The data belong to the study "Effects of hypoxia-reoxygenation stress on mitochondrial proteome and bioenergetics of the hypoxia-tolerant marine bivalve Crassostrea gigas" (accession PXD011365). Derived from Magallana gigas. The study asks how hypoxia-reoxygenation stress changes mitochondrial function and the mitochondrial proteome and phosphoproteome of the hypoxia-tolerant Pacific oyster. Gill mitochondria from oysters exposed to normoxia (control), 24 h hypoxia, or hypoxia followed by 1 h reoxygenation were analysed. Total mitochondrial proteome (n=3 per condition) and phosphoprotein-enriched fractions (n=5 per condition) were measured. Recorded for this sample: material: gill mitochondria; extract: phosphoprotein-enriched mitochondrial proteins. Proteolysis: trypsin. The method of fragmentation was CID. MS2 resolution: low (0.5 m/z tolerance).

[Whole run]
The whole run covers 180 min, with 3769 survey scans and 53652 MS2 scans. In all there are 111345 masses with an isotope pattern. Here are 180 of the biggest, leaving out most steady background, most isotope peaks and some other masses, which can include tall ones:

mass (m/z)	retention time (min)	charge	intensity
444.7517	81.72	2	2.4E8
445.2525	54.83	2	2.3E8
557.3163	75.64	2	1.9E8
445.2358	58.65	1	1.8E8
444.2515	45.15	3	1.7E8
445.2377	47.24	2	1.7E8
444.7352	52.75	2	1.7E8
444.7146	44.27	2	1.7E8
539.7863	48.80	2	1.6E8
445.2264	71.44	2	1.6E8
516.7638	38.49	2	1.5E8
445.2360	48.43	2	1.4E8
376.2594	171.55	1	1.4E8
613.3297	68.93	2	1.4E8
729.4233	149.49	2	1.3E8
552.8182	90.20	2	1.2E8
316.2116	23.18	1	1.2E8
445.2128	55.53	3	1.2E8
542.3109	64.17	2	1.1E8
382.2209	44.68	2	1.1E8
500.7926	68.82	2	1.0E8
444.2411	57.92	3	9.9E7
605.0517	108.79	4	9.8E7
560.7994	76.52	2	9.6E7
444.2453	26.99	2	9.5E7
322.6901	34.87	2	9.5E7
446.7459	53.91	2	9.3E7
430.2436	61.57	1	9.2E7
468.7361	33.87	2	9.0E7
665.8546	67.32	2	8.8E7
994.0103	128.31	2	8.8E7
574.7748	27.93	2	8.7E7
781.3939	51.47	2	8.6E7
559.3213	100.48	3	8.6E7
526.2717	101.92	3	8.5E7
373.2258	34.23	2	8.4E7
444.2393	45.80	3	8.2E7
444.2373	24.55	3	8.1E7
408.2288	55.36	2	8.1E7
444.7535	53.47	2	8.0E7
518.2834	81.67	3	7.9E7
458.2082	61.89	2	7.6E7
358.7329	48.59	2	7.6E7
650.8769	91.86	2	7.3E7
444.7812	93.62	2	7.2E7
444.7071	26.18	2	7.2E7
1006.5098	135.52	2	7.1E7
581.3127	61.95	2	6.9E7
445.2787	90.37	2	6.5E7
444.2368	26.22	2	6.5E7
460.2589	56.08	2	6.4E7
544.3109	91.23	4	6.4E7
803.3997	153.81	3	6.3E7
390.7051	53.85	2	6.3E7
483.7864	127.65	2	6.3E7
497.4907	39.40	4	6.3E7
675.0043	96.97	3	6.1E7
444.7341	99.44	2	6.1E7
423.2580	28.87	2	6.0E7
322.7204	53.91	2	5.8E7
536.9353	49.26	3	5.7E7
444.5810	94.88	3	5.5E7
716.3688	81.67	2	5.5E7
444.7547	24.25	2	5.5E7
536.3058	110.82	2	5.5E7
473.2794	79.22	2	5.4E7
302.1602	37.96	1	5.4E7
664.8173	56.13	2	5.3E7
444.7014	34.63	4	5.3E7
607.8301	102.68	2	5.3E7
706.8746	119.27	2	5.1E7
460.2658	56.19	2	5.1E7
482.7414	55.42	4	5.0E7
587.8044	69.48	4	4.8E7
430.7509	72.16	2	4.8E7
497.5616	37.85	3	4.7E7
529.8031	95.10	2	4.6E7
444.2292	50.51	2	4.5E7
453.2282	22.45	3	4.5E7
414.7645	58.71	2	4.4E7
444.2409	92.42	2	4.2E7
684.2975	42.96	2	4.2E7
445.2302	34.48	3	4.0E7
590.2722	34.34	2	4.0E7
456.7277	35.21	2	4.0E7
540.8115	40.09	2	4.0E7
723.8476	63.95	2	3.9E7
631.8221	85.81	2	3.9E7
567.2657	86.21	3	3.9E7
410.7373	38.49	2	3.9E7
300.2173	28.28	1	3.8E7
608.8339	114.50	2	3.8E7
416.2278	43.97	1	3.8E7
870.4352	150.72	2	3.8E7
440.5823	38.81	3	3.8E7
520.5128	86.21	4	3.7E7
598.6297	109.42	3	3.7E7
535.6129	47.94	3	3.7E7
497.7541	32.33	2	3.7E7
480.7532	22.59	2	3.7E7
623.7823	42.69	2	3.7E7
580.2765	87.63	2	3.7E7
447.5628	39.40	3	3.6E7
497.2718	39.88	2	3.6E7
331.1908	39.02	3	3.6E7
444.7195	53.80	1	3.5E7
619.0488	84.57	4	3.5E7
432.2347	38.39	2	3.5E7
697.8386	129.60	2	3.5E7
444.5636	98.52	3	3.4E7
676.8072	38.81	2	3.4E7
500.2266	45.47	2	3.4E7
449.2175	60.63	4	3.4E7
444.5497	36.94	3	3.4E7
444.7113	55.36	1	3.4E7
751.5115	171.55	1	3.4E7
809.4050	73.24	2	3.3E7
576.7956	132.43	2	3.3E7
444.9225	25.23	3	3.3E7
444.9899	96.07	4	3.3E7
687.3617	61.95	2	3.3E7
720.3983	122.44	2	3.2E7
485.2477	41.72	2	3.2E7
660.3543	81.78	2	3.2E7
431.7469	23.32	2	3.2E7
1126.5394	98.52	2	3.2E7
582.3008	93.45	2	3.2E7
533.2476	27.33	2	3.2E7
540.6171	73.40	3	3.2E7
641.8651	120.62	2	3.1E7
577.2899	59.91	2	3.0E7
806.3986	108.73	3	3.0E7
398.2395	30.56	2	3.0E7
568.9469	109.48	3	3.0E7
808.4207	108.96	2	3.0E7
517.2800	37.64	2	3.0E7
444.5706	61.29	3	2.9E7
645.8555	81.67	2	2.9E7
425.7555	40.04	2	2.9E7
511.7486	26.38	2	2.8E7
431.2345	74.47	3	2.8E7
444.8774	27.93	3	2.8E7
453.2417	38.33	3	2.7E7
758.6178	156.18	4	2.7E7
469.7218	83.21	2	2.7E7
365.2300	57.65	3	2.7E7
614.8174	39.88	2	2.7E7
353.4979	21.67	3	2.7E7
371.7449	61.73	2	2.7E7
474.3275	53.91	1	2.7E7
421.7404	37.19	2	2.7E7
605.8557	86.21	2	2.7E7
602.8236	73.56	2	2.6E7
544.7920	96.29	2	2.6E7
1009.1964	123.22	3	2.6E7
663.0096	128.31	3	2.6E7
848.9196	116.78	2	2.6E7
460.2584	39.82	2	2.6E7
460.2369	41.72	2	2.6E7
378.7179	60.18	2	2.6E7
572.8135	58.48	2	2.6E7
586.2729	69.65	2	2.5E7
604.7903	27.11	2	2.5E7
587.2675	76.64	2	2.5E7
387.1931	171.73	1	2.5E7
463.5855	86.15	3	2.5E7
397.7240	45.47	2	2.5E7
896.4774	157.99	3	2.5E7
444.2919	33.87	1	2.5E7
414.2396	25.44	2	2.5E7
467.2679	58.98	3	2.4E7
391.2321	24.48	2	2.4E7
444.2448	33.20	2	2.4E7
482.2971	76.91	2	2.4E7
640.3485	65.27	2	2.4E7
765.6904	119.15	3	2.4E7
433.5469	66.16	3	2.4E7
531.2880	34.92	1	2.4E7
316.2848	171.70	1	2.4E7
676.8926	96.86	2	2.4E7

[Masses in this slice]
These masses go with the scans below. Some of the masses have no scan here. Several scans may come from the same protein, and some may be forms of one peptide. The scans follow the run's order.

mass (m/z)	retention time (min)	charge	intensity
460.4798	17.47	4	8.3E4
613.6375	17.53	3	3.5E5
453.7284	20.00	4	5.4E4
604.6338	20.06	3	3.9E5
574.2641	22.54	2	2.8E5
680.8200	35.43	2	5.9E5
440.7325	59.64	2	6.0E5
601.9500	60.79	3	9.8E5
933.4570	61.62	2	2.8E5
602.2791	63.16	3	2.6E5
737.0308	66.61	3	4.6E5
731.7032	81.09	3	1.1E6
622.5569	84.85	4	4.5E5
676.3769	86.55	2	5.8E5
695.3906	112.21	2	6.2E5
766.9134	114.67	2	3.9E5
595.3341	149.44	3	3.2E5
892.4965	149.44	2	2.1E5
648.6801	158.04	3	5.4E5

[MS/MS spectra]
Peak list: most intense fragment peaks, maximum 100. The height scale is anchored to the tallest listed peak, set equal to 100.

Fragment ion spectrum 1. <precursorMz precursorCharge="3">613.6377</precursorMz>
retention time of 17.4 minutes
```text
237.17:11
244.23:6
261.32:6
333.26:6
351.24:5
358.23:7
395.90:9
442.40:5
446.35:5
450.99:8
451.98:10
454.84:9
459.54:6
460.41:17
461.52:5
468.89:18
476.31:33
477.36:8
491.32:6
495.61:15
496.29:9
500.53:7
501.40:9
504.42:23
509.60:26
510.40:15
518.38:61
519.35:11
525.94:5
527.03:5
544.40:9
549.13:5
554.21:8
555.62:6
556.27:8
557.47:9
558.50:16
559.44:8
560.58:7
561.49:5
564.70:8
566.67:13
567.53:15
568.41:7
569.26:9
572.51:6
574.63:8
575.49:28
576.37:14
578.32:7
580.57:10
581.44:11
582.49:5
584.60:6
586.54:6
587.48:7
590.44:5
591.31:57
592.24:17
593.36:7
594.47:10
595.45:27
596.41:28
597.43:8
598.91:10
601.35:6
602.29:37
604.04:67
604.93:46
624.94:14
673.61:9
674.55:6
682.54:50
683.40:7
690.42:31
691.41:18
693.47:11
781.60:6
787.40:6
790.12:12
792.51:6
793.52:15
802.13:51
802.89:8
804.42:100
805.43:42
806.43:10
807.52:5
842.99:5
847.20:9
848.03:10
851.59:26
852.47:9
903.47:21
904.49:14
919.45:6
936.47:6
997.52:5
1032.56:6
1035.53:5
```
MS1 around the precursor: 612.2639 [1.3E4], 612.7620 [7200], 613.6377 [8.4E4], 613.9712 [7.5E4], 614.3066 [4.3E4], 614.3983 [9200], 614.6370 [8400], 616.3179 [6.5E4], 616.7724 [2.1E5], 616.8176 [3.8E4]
Top candidate: HVNKDVNEVNVDSQNK
Confidence: 0.99
Next best: none close
Protein: DJ-1/PfpI domain-containing protein (A0A8W8IQJ1, Magallana gigas)
Labelled peaks: 237.17: b2 | 261.32: y2 | 351.24: b3 | 468.89: b8++ | 476.31: y4 | 477.36: y4 M+1 | 518.38: b9++ | 575.49: b10++ | 591.31: y5 | 592.24: y5 M+1 | 594.47: b5 | 624.94: b11++ | 682.54: b12++ | 690.42: y6 | 691.41: y6 M+1 | 693.47: b6 | 787.40: y7-NH3 | 790.12: b14++ | 802.13: y14++ | 804.42: y7 | 805.43: y7 M+1 | 847.20: b15++ | 851.59: y15++ | 903.47: y8 | 904.49: y8 M+1 | 936.47: b8 | 1032.56: y9 | 1035.53: b9

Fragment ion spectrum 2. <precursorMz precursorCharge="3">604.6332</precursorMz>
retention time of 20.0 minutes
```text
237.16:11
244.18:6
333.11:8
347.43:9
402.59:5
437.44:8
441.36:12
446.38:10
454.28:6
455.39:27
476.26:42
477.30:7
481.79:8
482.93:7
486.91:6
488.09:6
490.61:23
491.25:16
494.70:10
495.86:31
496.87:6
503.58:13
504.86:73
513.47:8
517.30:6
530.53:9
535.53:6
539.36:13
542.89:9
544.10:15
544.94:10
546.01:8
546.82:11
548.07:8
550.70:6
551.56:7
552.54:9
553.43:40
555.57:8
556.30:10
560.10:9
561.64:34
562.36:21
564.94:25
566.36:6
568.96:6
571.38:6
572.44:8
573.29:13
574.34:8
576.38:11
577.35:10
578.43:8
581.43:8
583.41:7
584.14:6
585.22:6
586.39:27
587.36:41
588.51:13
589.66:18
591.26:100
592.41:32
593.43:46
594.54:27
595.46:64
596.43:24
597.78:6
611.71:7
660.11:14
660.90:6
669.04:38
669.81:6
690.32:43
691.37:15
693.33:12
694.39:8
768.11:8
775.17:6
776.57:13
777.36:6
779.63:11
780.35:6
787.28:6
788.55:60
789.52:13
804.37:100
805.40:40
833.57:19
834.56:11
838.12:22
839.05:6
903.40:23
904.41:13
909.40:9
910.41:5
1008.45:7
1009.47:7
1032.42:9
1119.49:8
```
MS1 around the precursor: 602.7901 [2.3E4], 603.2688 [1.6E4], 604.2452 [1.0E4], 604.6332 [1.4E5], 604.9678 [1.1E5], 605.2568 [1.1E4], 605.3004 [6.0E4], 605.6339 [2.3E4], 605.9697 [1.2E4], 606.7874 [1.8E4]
Top candidate: HVNKDVSEVNVDSQNK
Confidence: 0.99
Next best: none close
Protein: a variant or close relative of DJ-1/PfpI domain-containing protein (A0A8W8IQJ1, Magallana gigas)
Labelled peaks: 237.16: b2 | 333.11: b3-H2O | 347.43: b6++ | 446.38: b8-H2O++ or b12+++ | 455.39: b8++ | 476.26: y4 | 477.30: y4 M+1 | 495.86: b9-H2O++ | 504.86: b9++ | 561.64: b10++ | 573.29: y5-H2O | 591.26: y5 | 592.41: y5 M+1 | 669.04: b12++ | 690.32: y6 | 691.37: y6 M+1 | 693.33: b6 | 776.57: b14++ | 780.35: b7 | 788.55: y14++ | 804.37: y7 | 805.40: y7 M+1 | 833.57: b15++ | 838.12: y15++ | 903.40: y8 | 904.41: y8 M+1 | 909.40: b8 | 910.41: b8 M+1 | 1008.45: b9 | 1032.42: y9 | 1119.49: y10

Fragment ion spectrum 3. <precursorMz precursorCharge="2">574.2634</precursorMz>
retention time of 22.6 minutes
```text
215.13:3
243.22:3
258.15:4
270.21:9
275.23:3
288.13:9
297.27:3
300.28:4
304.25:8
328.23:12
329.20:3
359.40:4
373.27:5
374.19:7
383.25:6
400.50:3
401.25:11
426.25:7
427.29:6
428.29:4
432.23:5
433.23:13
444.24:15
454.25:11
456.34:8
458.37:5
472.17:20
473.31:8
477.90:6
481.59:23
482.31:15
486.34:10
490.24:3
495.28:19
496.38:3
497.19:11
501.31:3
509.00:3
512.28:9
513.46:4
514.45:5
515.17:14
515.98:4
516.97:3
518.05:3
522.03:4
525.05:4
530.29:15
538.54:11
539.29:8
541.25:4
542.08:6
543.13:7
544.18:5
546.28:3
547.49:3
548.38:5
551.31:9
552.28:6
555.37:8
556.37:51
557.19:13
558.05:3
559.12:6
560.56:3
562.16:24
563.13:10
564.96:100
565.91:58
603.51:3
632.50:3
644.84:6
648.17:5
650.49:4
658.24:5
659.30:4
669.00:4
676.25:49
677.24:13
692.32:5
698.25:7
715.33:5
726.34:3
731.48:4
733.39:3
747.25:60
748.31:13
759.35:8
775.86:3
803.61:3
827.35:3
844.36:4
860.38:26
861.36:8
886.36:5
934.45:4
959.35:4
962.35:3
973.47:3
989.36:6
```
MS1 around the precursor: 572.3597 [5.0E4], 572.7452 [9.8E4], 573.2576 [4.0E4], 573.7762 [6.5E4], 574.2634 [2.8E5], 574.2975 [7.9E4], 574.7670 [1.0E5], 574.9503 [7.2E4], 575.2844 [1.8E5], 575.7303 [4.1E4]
Top candidate: ASELANEEER
Confidence: 0.99
Next best: none close
Protein: UspA domain-containing protein (CGI_10026502, K1RAY4, Magallana gigas)
Labelled peaks: 270.21: b3-H2O | 288.13: b3 | 304.25: y2 | 373.27: a4 | 383.25: b4-H2O | 401.25: b4 | 433.23: y3 | 444.24: a5 | 454.25: b5-H2O | 472.17: b5 | 473.31: b5 M+1 | 486.34: y8-H2O++ | 495.28: y8++ | 562.16: y4 | 563.13: y4 M+1 | 564.96: precursor-H2O++ | 658.24: y5-H2O | 676.25: y5 | 677.24: y5 M+1 | 698.25: b7-NH3 | 715.33: b7 | 747.25: y6 | 748.31: y6 M+1 | 827.35: b8-NH3 | 844.36: b8 | 860.38: y7 | 861.36: y7 M+1 | 973.47: b9 | 989.36: y8

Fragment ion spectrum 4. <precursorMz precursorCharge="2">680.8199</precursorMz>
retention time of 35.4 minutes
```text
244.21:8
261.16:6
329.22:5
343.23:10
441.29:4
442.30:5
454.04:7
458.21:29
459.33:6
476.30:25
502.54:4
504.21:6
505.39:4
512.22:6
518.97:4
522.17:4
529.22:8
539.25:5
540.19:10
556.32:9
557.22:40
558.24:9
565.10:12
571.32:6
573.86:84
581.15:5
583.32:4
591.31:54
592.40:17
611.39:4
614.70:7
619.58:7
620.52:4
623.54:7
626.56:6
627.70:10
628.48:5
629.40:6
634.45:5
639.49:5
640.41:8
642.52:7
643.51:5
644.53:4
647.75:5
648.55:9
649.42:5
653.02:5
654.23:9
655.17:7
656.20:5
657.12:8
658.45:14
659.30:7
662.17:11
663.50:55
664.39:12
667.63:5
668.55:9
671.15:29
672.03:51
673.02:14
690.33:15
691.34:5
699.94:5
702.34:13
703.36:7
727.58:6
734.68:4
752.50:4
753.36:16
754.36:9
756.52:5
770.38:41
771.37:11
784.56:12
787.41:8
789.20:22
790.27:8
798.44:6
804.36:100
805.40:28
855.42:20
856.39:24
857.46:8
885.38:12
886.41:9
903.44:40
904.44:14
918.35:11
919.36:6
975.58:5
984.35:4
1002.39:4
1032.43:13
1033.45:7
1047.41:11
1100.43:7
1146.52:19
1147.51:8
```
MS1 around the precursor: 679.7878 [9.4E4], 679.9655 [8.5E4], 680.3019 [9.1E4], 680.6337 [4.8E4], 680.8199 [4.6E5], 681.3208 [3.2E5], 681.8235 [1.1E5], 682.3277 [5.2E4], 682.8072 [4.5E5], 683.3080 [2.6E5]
Relative to scan 1, the neutral mass is about 478.27 Da lighter. The peaks in common include that scan's y2, y4, y5, y6, y7, y8 and y9. Shifted by that mass: scan 1's b8 to 458.21 (b4 here), b9 to 557.22 (b5 here).
Top candidate: DVNEVNVDSQNK
Confidence: 0.99
Next best: none close
Protein: DJ-1/PfpI domain-containing protein (A0A8W8IQJ1, Magallana gigas)
Labelled peaks: 261.16: y2 | 329.22: b3 | 441.29: b4-NH3 | 458.21: b4 | 459.33: b4 M+1 | 476.30: y4 | 529.22: a5 | 539.25: b5-H2O | 540.19: b5-NH3 | 557.22: b5 | 558.24: b5 M+1 | 573.86: y10++ | 591.31: y5 | 592.40: y5 M+1 | 654.23: b6-NH3 | 672.03: precursor-H2O++ | 690.33: y6 | 691.34: y6 M+1 | 753.36: b7-NH3 | 754.36: b7-NH3 M+1 | 770.38: b7 | 771.37: b7 M+1 | 787.41: y7-NH3 | 804.36: y7 | 805.40: y7 M+1 | 885.38: b8 | 903.44: y8 | 904.44: y8 M+1 | 1032.43: y9 | 1033.45: y9 M+1 | 1100.43: b10 | 1146.52: y10 | 1147.51: y10 M+1

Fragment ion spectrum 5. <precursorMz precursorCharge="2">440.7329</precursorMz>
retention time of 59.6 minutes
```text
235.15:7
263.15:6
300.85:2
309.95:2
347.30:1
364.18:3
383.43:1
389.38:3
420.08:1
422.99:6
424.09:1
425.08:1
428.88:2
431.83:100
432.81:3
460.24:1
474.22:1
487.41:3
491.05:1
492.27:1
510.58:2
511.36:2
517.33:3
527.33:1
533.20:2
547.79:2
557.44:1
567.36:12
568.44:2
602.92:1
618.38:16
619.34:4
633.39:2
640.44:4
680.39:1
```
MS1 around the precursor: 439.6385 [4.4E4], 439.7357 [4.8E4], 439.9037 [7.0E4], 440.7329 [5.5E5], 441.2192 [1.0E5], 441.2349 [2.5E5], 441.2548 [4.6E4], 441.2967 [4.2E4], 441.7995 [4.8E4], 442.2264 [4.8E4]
Top candidate: unknown

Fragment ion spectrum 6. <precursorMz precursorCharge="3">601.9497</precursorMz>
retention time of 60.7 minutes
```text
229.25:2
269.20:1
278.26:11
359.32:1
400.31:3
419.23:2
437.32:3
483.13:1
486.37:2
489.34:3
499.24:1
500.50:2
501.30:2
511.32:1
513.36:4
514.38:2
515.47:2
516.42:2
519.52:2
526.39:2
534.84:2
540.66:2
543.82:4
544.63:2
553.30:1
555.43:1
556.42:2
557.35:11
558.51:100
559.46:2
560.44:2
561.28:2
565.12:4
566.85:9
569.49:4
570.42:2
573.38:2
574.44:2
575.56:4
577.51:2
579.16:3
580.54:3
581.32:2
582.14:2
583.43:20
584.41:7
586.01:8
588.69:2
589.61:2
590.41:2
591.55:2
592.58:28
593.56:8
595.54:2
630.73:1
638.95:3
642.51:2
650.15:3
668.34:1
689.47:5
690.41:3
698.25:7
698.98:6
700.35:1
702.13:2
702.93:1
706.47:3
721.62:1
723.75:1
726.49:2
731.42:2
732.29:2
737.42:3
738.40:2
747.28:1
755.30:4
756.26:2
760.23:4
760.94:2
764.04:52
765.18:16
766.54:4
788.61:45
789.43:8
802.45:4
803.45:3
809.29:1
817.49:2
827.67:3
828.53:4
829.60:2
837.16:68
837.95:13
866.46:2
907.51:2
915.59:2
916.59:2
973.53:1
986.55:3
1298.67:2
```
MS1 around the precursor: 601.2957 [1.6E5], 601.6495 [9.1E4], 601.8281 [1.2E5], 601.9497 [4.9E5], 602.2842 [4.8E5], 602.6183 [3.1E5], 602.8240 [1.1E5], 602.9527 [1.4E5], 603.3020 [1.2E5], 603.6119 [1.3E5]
Top candidate: MPGGGQSPDREVSLDMK
Confidence: 0.99
Next best: none close
Protein: GOLD domain-containing protein (CGI_10015076, K1QBY6, Magallana gigas)
Labelled peaks: 278.26: y2 | 400.31: b5 | 558.51: y16+++ | 638.95: y11++ | 706.47: b14++ | 731.42: y13++ | 764.04: b15++ | 788.61: y15++ | 837.16: y16++

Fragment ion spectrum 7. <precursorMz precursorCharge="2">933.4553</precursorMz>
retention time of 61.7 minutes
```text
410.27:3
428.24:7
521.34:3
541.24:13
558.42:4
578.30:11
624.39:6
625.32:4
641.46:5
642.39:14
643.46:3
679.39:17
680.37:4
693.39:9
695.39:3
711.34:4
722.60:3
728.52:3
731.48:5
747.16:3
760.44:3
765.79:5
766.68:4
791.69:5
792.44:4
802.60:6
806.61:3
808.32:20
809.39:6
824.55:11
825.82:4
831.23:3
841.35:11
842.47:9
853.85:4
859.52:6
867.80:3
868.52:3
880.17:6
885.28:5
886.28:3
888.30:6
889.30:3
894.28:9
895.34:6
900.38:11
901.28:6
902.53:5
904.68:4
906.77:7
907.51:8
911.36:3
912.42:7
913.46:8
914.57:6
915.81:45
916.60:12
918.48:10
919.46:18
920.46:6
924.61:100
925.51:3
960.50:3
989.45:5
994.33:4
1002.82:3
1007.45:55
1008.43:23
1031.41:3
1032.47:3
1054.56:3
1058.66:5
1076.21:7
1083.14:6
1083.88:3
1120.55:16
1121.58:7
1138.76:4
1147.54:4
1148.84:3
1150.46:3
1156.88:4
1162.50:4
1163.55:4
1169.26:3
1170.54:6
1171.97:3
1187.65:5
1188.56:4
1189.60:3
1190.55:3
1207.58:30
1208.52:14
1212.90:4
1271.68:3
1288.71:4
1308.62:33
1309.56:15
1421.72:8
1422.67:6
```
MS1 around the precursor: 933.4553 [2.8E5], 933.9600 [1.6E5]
Top candidate: QSTQLTSLAQETGSTGEK
Confidence: 0.99
Next best: none close
Protein: BSD domain-containing protein (A0A8W8J8Y7, Magallana gigas)
Labelled peaks: 428.24: b4-NH3 | 521.34: y5 | 541.24: b5-NH3 | 558.42: b5 | 578.30: y6 | 642.39: b6-NH3 | 643.46: b6-NH3 M+1 | 679.39: y7 | 680.37: y7 M+1 | 808.32: y8 | 809.39: y8 M+1 | 841.35: b8-H2O | 859.52: b8 | 912.42: b9-H2O | 913.46: b9-NH3 | 914.57: b9-NH3 M+1 | 918.48: y9-H2O | 919.46: y9-NH3 | 920.46: y9-NH3 M+1 | 924.61: precursor-H2O++ | 989.45: y10-H2O | 1007.45: y10 | 1008.43: y10 M+1 | 1058.66: b10 | 1120.55: y11 | 1121.58: y11 M+1 | 1170.54: b11-NH3 | 1187.65: b11 | 1188.56: b11 M+1 | 1207.58: y12 | 1208.52: y12 M+1 | 1271.68: b12-NH3 | 1288.71: b12 | 1308.62: y13 | 1309.56: y13 M+1 | 1421.72: y14 | 1422.67: y14 M+1

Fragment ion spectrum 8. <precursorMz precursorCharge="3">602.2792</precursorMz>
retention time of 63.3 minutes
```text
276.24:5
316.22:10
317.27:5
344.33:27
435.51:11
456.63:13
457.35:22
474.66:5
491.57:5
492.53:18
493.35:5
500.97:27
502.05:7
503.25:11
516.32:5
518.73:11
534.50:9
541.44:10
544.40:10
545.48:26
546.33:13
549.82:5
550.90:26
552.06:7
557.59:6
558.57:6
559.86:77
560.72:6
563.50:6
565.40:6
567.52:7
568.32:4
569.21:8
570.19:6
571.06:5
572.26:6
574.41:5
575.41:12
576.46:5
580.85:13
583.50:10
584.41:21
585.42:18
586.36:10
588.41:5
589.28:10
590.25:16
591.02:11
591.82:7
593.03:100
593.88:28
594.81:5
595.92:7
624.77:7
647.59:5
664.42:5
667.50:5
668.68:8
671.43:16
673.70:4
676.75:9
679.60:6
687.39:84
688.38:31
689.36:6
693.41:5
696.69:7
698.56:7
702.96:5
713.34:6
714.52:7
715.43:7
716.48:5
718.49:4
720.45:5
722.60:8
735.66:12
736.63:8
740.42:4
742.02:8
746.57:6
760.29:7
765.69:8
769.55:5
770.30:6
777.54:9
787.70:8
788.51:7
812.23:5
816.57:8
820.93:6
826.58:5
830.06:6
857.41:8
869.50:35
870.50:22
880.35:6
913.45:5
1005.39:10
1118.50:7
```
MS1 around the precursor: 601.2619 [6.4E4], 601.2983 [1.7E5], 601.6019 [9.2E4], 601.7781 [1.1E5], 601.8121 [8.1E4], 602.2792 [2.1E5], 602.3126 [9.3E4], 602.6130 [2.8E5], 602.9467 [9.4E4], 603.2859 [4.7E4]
Top candidate: TEKDEDTEGIPQWEK
Confidence: 0.99
Next best: none close
Protein: BSD domain-containing protein (A0A8W8J8Y7, Magallana gigas)
Labelled peaks: 276.24: y2 | 344.33: y5++ | 503.25: b9++ | 544.40: y9++ | 550.90: b10-H2O++ | 559.86: b10++ | 590.25: y4 | 593.03: y10-H2O++ | 687.39: y5 | 688.38: y5 M+1 | 787.70: y13++ | 857.41: y7 | 1005.39: b9 | 1118.50: b10

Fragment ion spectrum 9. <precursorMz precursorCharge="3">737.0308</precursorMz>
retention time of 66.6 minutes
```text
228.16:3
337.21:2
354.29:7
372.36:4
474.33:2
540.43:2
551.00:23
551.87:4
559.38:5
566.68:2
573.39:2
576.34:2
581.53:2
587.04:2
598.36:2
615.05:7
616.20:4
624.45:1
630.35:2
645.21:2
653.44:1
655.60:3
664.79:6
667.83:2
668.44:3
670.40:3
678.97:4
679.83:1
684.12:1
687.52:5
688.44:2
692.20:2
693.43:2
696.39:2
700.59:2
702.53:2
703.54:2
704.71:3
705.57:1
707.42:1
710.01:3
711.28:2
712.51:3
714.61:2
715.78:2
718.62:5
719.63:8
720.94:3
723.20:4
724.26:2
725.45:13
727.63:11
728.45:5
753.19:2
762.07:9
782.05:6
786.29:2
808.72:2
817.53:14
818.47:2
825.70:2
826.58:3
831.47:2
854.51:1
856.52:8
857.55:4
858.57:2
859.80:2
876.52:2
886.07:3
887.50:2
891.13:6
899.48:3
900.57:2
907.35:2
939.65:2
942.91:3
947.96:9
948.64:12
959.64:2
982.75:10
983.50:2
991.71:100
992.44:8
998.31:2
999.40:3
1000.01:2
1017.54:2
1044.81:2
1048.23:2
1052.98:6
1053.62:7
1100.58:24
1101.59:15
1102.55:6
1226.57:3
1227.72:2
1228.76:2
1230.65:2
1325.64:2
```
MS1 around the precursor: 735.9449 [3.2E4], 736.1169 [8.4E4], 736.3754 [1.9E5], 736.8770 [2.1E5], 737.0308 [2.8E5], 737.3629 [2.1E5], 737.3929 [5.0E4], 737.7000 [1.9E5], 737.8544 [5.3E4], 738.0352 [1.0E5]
Top candidate: NLSNFAVEGDKM[+15.9949]TVQPSVEK
Confidence: 0.99
Next best: none close
Protein: DJ-1/PfpI domain-containing protein (A0A8W8IQJ1, Magallana gigas)
Labelled peaks: 228.16: b2 | 667.83: y12++ | 687.52: y6 | 688.44: y6 M+1 | 712.51: b13++ | 762.07: b14++ | 782.05: y14++ | 786.29: y7 | 817.53: y15++ | 891.13: y16++ | 947.96: y17++ | 982.75: y18-H2O++ | 991.71: y18++

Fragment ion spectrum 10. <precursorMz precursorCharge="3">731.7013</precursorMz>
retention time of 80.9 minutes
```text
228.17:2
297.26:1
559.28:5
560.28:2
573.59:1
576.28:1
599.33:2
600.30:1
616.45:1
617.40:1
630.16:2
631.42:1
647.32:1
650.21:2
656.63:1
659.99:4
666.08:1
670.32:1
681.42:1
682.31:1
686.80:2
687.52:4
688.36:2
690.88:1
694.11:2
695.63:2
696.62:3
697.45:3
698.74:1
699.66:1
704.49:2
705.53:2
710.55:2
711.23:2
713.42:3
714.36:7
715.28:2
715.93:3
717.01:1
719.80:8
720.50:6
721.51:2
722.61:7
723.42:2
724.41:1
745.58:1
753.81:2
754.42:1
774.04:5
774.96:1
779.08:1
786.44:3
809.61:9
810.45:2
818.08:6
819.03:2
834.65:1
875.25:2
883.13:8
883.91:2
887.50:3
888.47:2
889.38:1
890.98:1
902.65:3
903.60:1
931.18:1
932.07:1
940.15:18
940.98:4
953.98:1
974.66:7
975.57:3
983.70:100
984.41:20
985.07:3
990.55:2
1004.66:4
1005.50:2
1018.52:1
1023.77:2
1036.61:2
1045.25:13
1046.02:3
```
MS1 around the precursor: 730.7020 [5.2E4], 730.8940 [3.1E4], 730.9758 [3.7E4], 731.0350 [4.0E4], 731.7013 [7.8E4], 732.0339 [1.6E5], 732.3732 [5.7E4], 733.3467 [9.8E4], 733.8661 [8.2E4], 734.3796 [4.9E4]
Compared with scan 9, the neutral mass is about 15.99 Da lighter. Shared peaks include scan 9's y6 and y7. Moved by the same mass, divided by the ion's charge: that scan's b13++ to 704.49, b14++ to 753.81, y12++ to 659.99, y14++ to 774.04, y15++ to 809.61.
Top candidate: NLSNFAVEGDKMTVQPSVEK
Confidence: 0.99
Next best: none close
Protein: DJ-1/PfpI domain-containing protein (A0A8W8IQJ1, Magallana gigas)
Labelled peaks: 659.99: y12++ | 687.52: y6 | 688.36: y6 M+1 | 704.49: b13++ | 753.81: b14++ | 774.04: y14++ | 786.44: y7 | 809.61: y15++ | 818.08: b15++ | 883.13: y16++ | 887.50: y8 | 888.47: y8 M+1 | 940.15: y17++ | 983.70: y18++

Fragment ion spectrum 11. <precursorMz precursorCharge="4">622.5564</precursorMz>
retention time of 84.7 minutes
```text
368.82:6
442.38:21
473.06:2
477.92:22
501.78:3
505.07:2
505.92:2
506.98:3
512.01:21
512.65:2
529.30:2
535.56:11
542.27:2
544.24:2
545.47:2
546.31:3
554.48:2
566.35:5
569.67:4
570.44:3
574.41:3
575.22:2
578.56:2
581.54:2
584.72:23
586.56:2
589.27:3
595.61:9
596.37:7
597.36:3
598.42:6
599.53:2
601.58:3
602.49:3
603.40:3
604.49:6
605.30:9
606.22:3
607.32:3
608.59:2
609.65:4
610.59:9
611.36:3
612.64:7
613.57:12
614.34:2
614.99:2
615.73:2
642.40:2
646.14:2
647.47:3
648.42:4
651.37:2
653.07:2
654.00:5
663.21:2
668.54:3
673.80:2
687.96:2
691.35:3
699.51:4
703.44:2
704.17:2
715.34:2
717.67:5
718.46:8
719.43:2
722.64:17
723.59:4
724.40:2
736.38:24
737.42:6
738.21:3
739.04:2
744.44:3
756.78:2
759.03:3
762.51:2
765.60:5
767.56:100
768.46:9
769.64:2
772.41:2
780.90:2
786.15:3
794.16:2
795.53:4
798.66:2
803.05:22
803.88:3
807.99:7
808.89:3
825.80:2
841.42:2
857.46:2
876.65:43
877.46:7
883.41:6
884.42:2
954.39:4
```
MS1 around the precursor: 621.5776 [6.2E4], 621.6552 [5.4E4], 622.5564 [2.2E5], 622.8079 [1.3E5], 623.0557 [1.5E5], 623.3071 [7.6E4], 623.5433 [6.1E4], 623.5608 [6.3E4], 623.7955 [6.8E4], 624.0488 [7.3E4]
Top candidate: HEAEVGIFAPNIEQMHAIDHTK
Confidence: 0.99
Next best: none close
Protein: DJ-1/PfpI domain-containing protein (A0A8W8IQJ1, Magallana gigas)
Labelled peaks: 442.38: b8++ | 477.92: b9++ | 512.01: y13+++ | 535.56: y14+++ | 566.35: b5 | 584.72: y15+++ | 605.30: b6-H2O or y10++ | 613.57: y5 | 736.38: b7 | 737.42: b7 M+1 | 767.56: y13++ | 803.05: y14++ | 876.65: y15++ | 883.41: b8 | 884.42: b8 M+1 | 954.39: b9

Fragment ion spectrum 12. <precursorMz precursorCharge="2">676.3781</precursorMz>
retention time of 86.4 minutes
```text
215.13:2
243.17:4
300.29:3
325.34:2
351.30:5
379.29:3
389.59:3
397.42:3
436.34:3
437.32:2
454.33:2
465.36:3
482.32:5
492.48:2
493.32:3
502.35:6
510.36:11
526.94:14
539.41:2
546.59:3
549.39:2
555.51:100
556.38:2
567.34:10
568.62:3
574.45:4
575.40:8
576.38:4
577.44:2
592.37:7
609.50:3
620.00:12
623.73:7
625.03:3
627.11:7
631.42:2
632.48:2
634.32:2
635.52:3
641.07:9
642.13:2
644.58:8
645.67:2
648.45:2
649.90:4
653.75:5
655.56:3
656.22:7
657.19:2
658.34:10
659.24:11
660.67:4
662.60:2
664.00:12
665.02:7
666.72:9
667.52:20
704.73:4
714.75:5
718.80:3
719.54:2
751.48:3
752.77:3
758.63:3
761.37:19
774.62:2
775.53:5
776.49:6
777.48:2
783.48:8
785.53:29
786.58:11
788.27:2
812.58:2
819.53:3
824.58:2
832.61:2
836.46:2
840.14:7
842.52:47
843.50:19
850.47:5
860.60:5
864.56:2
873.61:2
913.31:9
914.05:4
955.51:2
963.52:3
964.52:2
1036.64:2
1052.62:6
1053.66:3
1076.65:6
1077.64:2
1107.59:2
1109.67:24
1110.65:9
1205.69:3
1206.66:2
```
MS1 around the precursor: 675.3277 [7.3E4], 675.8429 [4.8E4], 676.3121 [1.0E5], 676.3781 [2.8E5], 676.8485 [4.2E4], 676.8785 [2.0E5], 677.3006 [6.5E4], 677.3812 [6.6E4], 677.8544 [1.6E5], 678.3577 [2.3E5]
Top candidate: IEGPIGPGELIEK
Confidence: 0.99
Next best: none close
Protein: FAS-associated factor 2-B (CGI_10013075, K1Q3W9, Magallana gigas)
Labelled peaks: 215.13: a2 | 243.17: b2 | 300.29: b3 | 379.29: b4-H2O | 482.32: a5 | 502.35: y4 | 510.36: b5 | 526.94: y10++ | 549.39: b6-H2O | 555.51: y11++ | 567.34: b6 | 620.00: y12++ | 631.42: y5 | 667.52: precursor-H2O++ | 785.53: y7 | 786.58: y7 M+1 | 824.58: y8-H2O | 842.52: y8 | 843.50: y8 M+1 | 850.47: b9 | 955.51: y9 | 963.52: b10 | 964.52: b10 M+1 | 1052.62: y10 | 1053.66: y10 M+1 | 1076.65: b11 | 1077.64: b11 M+1 | 1109.67: y11 | 1110.65: y11 M+1 | 1205.69: b12 | 1206.66: b12 M+1

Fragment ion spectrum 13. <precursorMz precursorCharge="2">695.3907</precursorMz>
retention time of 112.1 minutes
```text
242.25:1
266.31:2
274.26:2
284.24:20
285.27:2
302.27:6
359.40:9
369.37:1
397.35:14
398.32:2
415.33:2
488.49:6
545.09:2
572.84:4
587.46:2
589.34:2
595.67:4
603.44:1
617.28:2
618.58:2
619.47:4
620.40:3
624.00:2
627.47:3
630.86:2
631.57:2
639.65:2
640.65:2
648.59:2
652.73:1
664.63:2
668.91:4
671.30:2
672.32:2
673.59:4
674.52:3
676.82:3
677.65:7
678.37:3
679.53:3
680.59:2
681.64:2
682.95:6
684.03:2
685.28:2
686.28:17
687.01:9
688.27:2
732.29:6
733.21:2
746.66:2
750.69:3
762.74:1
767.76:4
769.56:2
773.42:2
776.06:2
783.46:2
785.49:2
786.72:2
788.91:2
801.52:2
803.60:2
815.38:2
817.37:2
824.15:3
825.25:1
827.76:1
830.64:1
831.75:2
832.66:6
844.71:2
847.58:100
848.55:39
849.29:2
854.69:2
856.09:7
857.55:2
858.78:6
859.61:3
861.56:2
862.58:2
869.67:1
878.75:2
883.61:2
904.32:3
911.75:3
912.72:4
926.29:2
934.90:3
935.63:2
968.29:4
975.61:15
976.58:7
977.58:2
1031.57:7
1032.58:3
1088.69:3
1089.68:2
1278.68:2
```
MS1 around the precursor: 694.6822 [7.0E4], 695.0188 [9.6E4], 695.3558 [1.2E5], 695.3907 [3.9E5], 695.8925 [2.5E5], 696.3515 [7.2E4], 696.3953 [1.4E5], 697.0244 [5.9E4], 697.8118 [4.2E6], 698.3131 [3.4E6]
Top candidate: [+42.0106]-SATLKPYLDAIR
Confidence: 0.99
Next best: none close
Protein: Actin-related protein 2/3 complex subunit 4 (CGI_10023363, K1PPK1, Magallana gigas)
Labelled peaks: 284.24: b3-H2O | 302.27: b3 | 359.40: y3 | 397.35: b4-H2O | 488.49: y8++ | 587.46: y5 | 686.28: precursor-H2O++ | 847.58: y7 | 848.55: y7 M+1 | 975.61: y8 | 976.58: y8 M+1 | 1031.57: b9 | 1032.58: b9 M+1 | 1088.69: y9 | 1089.68: y9 M+1

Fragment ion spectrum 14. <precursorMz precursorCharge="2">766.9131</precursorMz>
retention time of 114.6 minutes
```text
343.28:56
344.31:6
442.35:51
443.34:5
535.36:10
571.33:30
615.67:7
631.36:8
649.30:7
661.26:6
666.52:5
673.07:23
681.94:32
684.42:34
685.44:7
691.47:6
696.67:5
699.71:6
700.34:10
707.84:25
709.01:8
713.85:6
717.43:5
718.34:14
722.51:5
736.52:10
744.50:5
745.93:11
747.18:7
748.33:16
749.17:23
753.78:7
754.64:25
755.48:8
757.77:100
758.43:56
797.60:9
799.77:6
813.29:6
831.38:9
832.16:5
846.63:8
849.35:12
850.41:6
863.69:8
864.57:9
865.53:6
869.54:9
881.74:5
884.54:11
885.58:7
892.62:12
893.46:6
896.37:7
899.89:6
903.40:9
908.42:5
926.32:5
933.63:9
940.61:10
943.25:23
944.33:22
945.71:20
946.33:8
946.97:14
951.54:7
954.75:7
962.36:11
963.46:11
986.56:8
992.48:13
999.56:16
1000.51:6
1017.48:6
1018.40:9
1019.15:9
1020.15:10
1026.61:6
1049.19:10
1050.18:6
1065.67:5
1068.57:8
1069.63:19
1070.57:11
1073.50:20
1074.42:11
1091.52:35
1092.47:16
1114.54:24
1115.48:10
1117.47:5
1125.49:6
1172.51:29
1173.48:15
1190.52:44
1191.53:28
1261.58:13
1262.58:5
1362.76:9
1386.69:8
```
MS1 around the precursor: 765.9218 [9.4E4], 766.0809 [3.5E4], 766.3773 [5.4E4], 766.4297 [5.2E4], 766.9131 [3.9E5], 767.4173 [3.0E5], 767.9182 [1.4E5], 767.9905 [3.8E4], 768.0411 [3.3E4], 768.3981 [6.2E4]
Top candidate: VATFDDSLLEVPVK
Confidence: 0.99
Next best: none close
Protein: NOL1/NOP2/Sun domain family member 4 (CGI_10023019, K1QN03, Magallana gigas)
Labelled peaks: 343.28: y3 | 442.35: y4 | 443.34: y4 M+1 | 571.33: y5 | 631.36: b6-H2O or y11++ | 649.30: b6 | 681.94: y12++ | 684.42: y6 | 685.44: y6 M+1 | 717.43: y13++ | 718.34: b7-H2O | 757.77: precursor-H2O++ | 797.60: y7 | 831.38: b8-H2O | 849.35: b8 | 850.41: b8 M+1 | 884.54: y8 | 885.58: y8 M+1 | 962.36: b9 | 999.56: y9 | 1000.51: y9 M+1 | 1073.50: b10-H2O | 1074.42: b10-H2O M+1 | 1091.52: b10 | 1092.47: b10 M+1 | 1114.54: y10 | 1115.48: y10 M+1 | 1172.51: b11-H2O | 1173.48: b11-H2O M+1 | 1190.52: b11 | 1191.53: b11 M+1 | 1261.58: y11 | 1262.58: y11 M+1 | 1362.76: y12 | 1386.69: b13

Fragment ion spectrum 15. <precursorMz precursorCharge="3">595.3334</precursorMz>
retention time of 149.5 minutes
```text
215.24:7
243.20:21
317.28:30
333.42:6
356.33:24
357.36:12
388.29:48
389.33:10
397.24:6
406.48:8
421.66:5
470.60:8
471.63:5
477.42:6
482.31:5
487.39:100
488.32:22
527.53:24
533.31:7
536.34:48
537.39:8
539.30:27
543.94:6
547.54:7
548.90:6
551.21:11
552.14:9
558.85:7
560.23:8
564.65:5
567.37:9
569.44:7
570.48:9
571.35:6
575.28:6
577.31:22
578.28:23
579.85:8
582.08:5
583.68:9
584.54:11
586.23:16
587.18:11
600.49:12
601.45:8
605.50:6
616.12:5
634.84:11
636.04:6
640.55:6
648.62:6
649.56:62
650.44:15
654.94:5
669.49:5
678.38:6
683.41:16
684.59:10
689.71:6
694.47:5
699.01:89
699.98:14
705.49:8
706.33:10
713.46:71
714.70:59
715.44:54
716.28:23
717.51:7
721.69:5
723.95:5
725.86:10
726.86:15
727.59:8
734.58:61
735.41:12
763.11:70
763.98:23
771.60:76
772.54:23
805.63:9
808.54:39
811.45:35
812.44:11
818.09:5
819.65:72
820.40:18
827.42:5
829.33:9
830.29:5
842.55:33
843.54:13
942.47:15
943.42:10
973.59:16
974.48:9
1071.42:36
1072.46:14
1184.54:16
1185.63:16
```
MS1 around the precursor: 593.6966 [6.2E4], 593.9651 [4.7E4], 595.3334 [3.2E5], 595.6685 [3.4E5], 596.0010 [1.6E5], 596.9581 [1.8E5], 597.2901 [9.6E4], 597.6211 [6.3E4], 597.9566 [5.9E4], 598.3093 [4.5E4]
Top candidate: LELPTEQMELLVAGIK
Confidence: 0.99
Next best: none close
Protein: NOL1/NOP2/Sun domain family member 4 (CGI_10023019, K1QN03, Magallana gigas)
Labelled peaks: 215.24: a2 | 243.20: b2 | 317.28: y3 | 356.33: b3 | 388.29: y4 | 389.33: y4 M+1 | 487.39: y5 | 488.32: y5 M+1 | 536.34: b9++ or b5-H2O | 551.21: y10++ | 600.49: y6 | 649.56: b11++ | 683.41: b6 | 699.01: b12++ | 713.46: y7 | 734.58: b13++ | 763.11: b14++ | 771.60: y14++ | 811.45: b7 | 812.44: b7 M+1 | 819.65: b15++ | 842.55: y8 | 843.54: y8 M+1 | 942.47: b8 | 943.42: b8 M+1 | 973.59: y9 | 974.48: y9 M+1 | 1071.42: b9 | 1072.46: b9 M+1 | 1184.54: b10

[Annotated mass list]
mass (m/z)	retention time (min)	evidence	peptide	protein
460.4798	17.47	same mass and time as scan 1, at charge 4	HVNKDVNEVNVDSQNK	DJ-1/PfpI domain-containing protein (A0A8W8IQJ1)
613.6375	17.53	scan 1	HVNKDVNEVNVDSQNK	DJ-1/PfpI domain-containing protein (A0A8W8IQJ1)
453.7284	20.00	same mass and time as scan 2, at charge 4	HVNKDVSEVNVDSQNK	a variant or close relative of DJ-1/PfpI domain-containing protein (A0A8W8IQJ1)
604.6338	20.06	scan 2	HVNKDVSEVNVDSQNK	a variant or close relative of DJ-1/PfpI domain-containing protein (A0A8W8IQJ1)
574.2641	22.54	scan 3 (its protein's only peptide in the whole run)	ASELANEEER	UspA domain-containing protein (K1RAY4) (rests on one peptide)
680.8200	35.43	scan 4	DVNEVNVDSQNK	DJ-1/PfpI domain-containing protein (A0A8W8IQJ1)
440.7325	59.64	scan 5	not assigned	-
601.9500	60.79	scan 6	MPGGGQSPDREVSLDMK	GOLD domain-containing protein (K1QBY6)
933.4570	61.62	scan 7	QSTQLTSLAQETGSTGEK	BSD domain-containing protein (A0A8W8J8Y7)
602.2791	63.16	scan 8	TEKDEDTEGIPQWEK	BSD domain-containing protein (A0A8W8J8Y7)
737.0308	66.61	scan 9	NLSNFAVEGDKM[+15.9949]TVQPSVEK	DJ-1/PfpI domain-containing protein (A0A8W8IQJ1)
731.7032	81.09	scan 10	NLSNFAVEGDKMTVQPSVEK	DJ-1/PfpI domain-containing protein (A0A8W8IQJ1)
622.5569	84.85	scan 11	HEAEVGIFAPNIEQMHAIDHTK	DJ-1/PfpI domain-containing protein (A0A8W8IQJ1)
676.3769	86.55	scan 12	IEGPIGPGELIEK	FAS-associated factor 2-B (K1Q3W9)
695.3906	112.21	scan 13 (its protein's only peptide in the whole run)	[+42.0106]-SATLKPYLDAIR	Actin-related protein 2/3 complex subunit 4 (K1PPK1) (rests on one peptide)
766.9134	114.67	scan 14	VATFDDSLLEVPVK	NOL1/NOP2/Sun domain family member 4 (K1QN03)
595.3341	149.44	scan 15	LELPTEQMELLVAGIK	NOL1/NOP2/Sun domain family member 4 (K1QN03)
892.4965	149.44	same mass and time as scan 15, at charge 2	LELPTEQMELLVAGIK	NOL1/NOP2/Sun domain family member 4 (K1QN03)
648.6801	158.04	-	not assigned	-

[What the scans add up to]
- Scans 1, 2, 4, 9, 10 and 11: 5 peptides of DJ-1/PfpI domain-containing protein (A0A8W8IQJ1, Magallana gigas) or of its close relatives.
- Scans 7 and 8: 2 peptides of BSD domain-containing protein (A0A8W8J8Y7, Magallana gigas). These scans cover residues 231-248 and 321-335 of its 372 residues.
- Scans 14 and 15: 2 peptides of NOL1/NOP2/Sun domain family member 4 (CGI_10023019, K1QN03, Magallana gigas). These scans cover residues 93-106 and 266-281 of its 368 residues.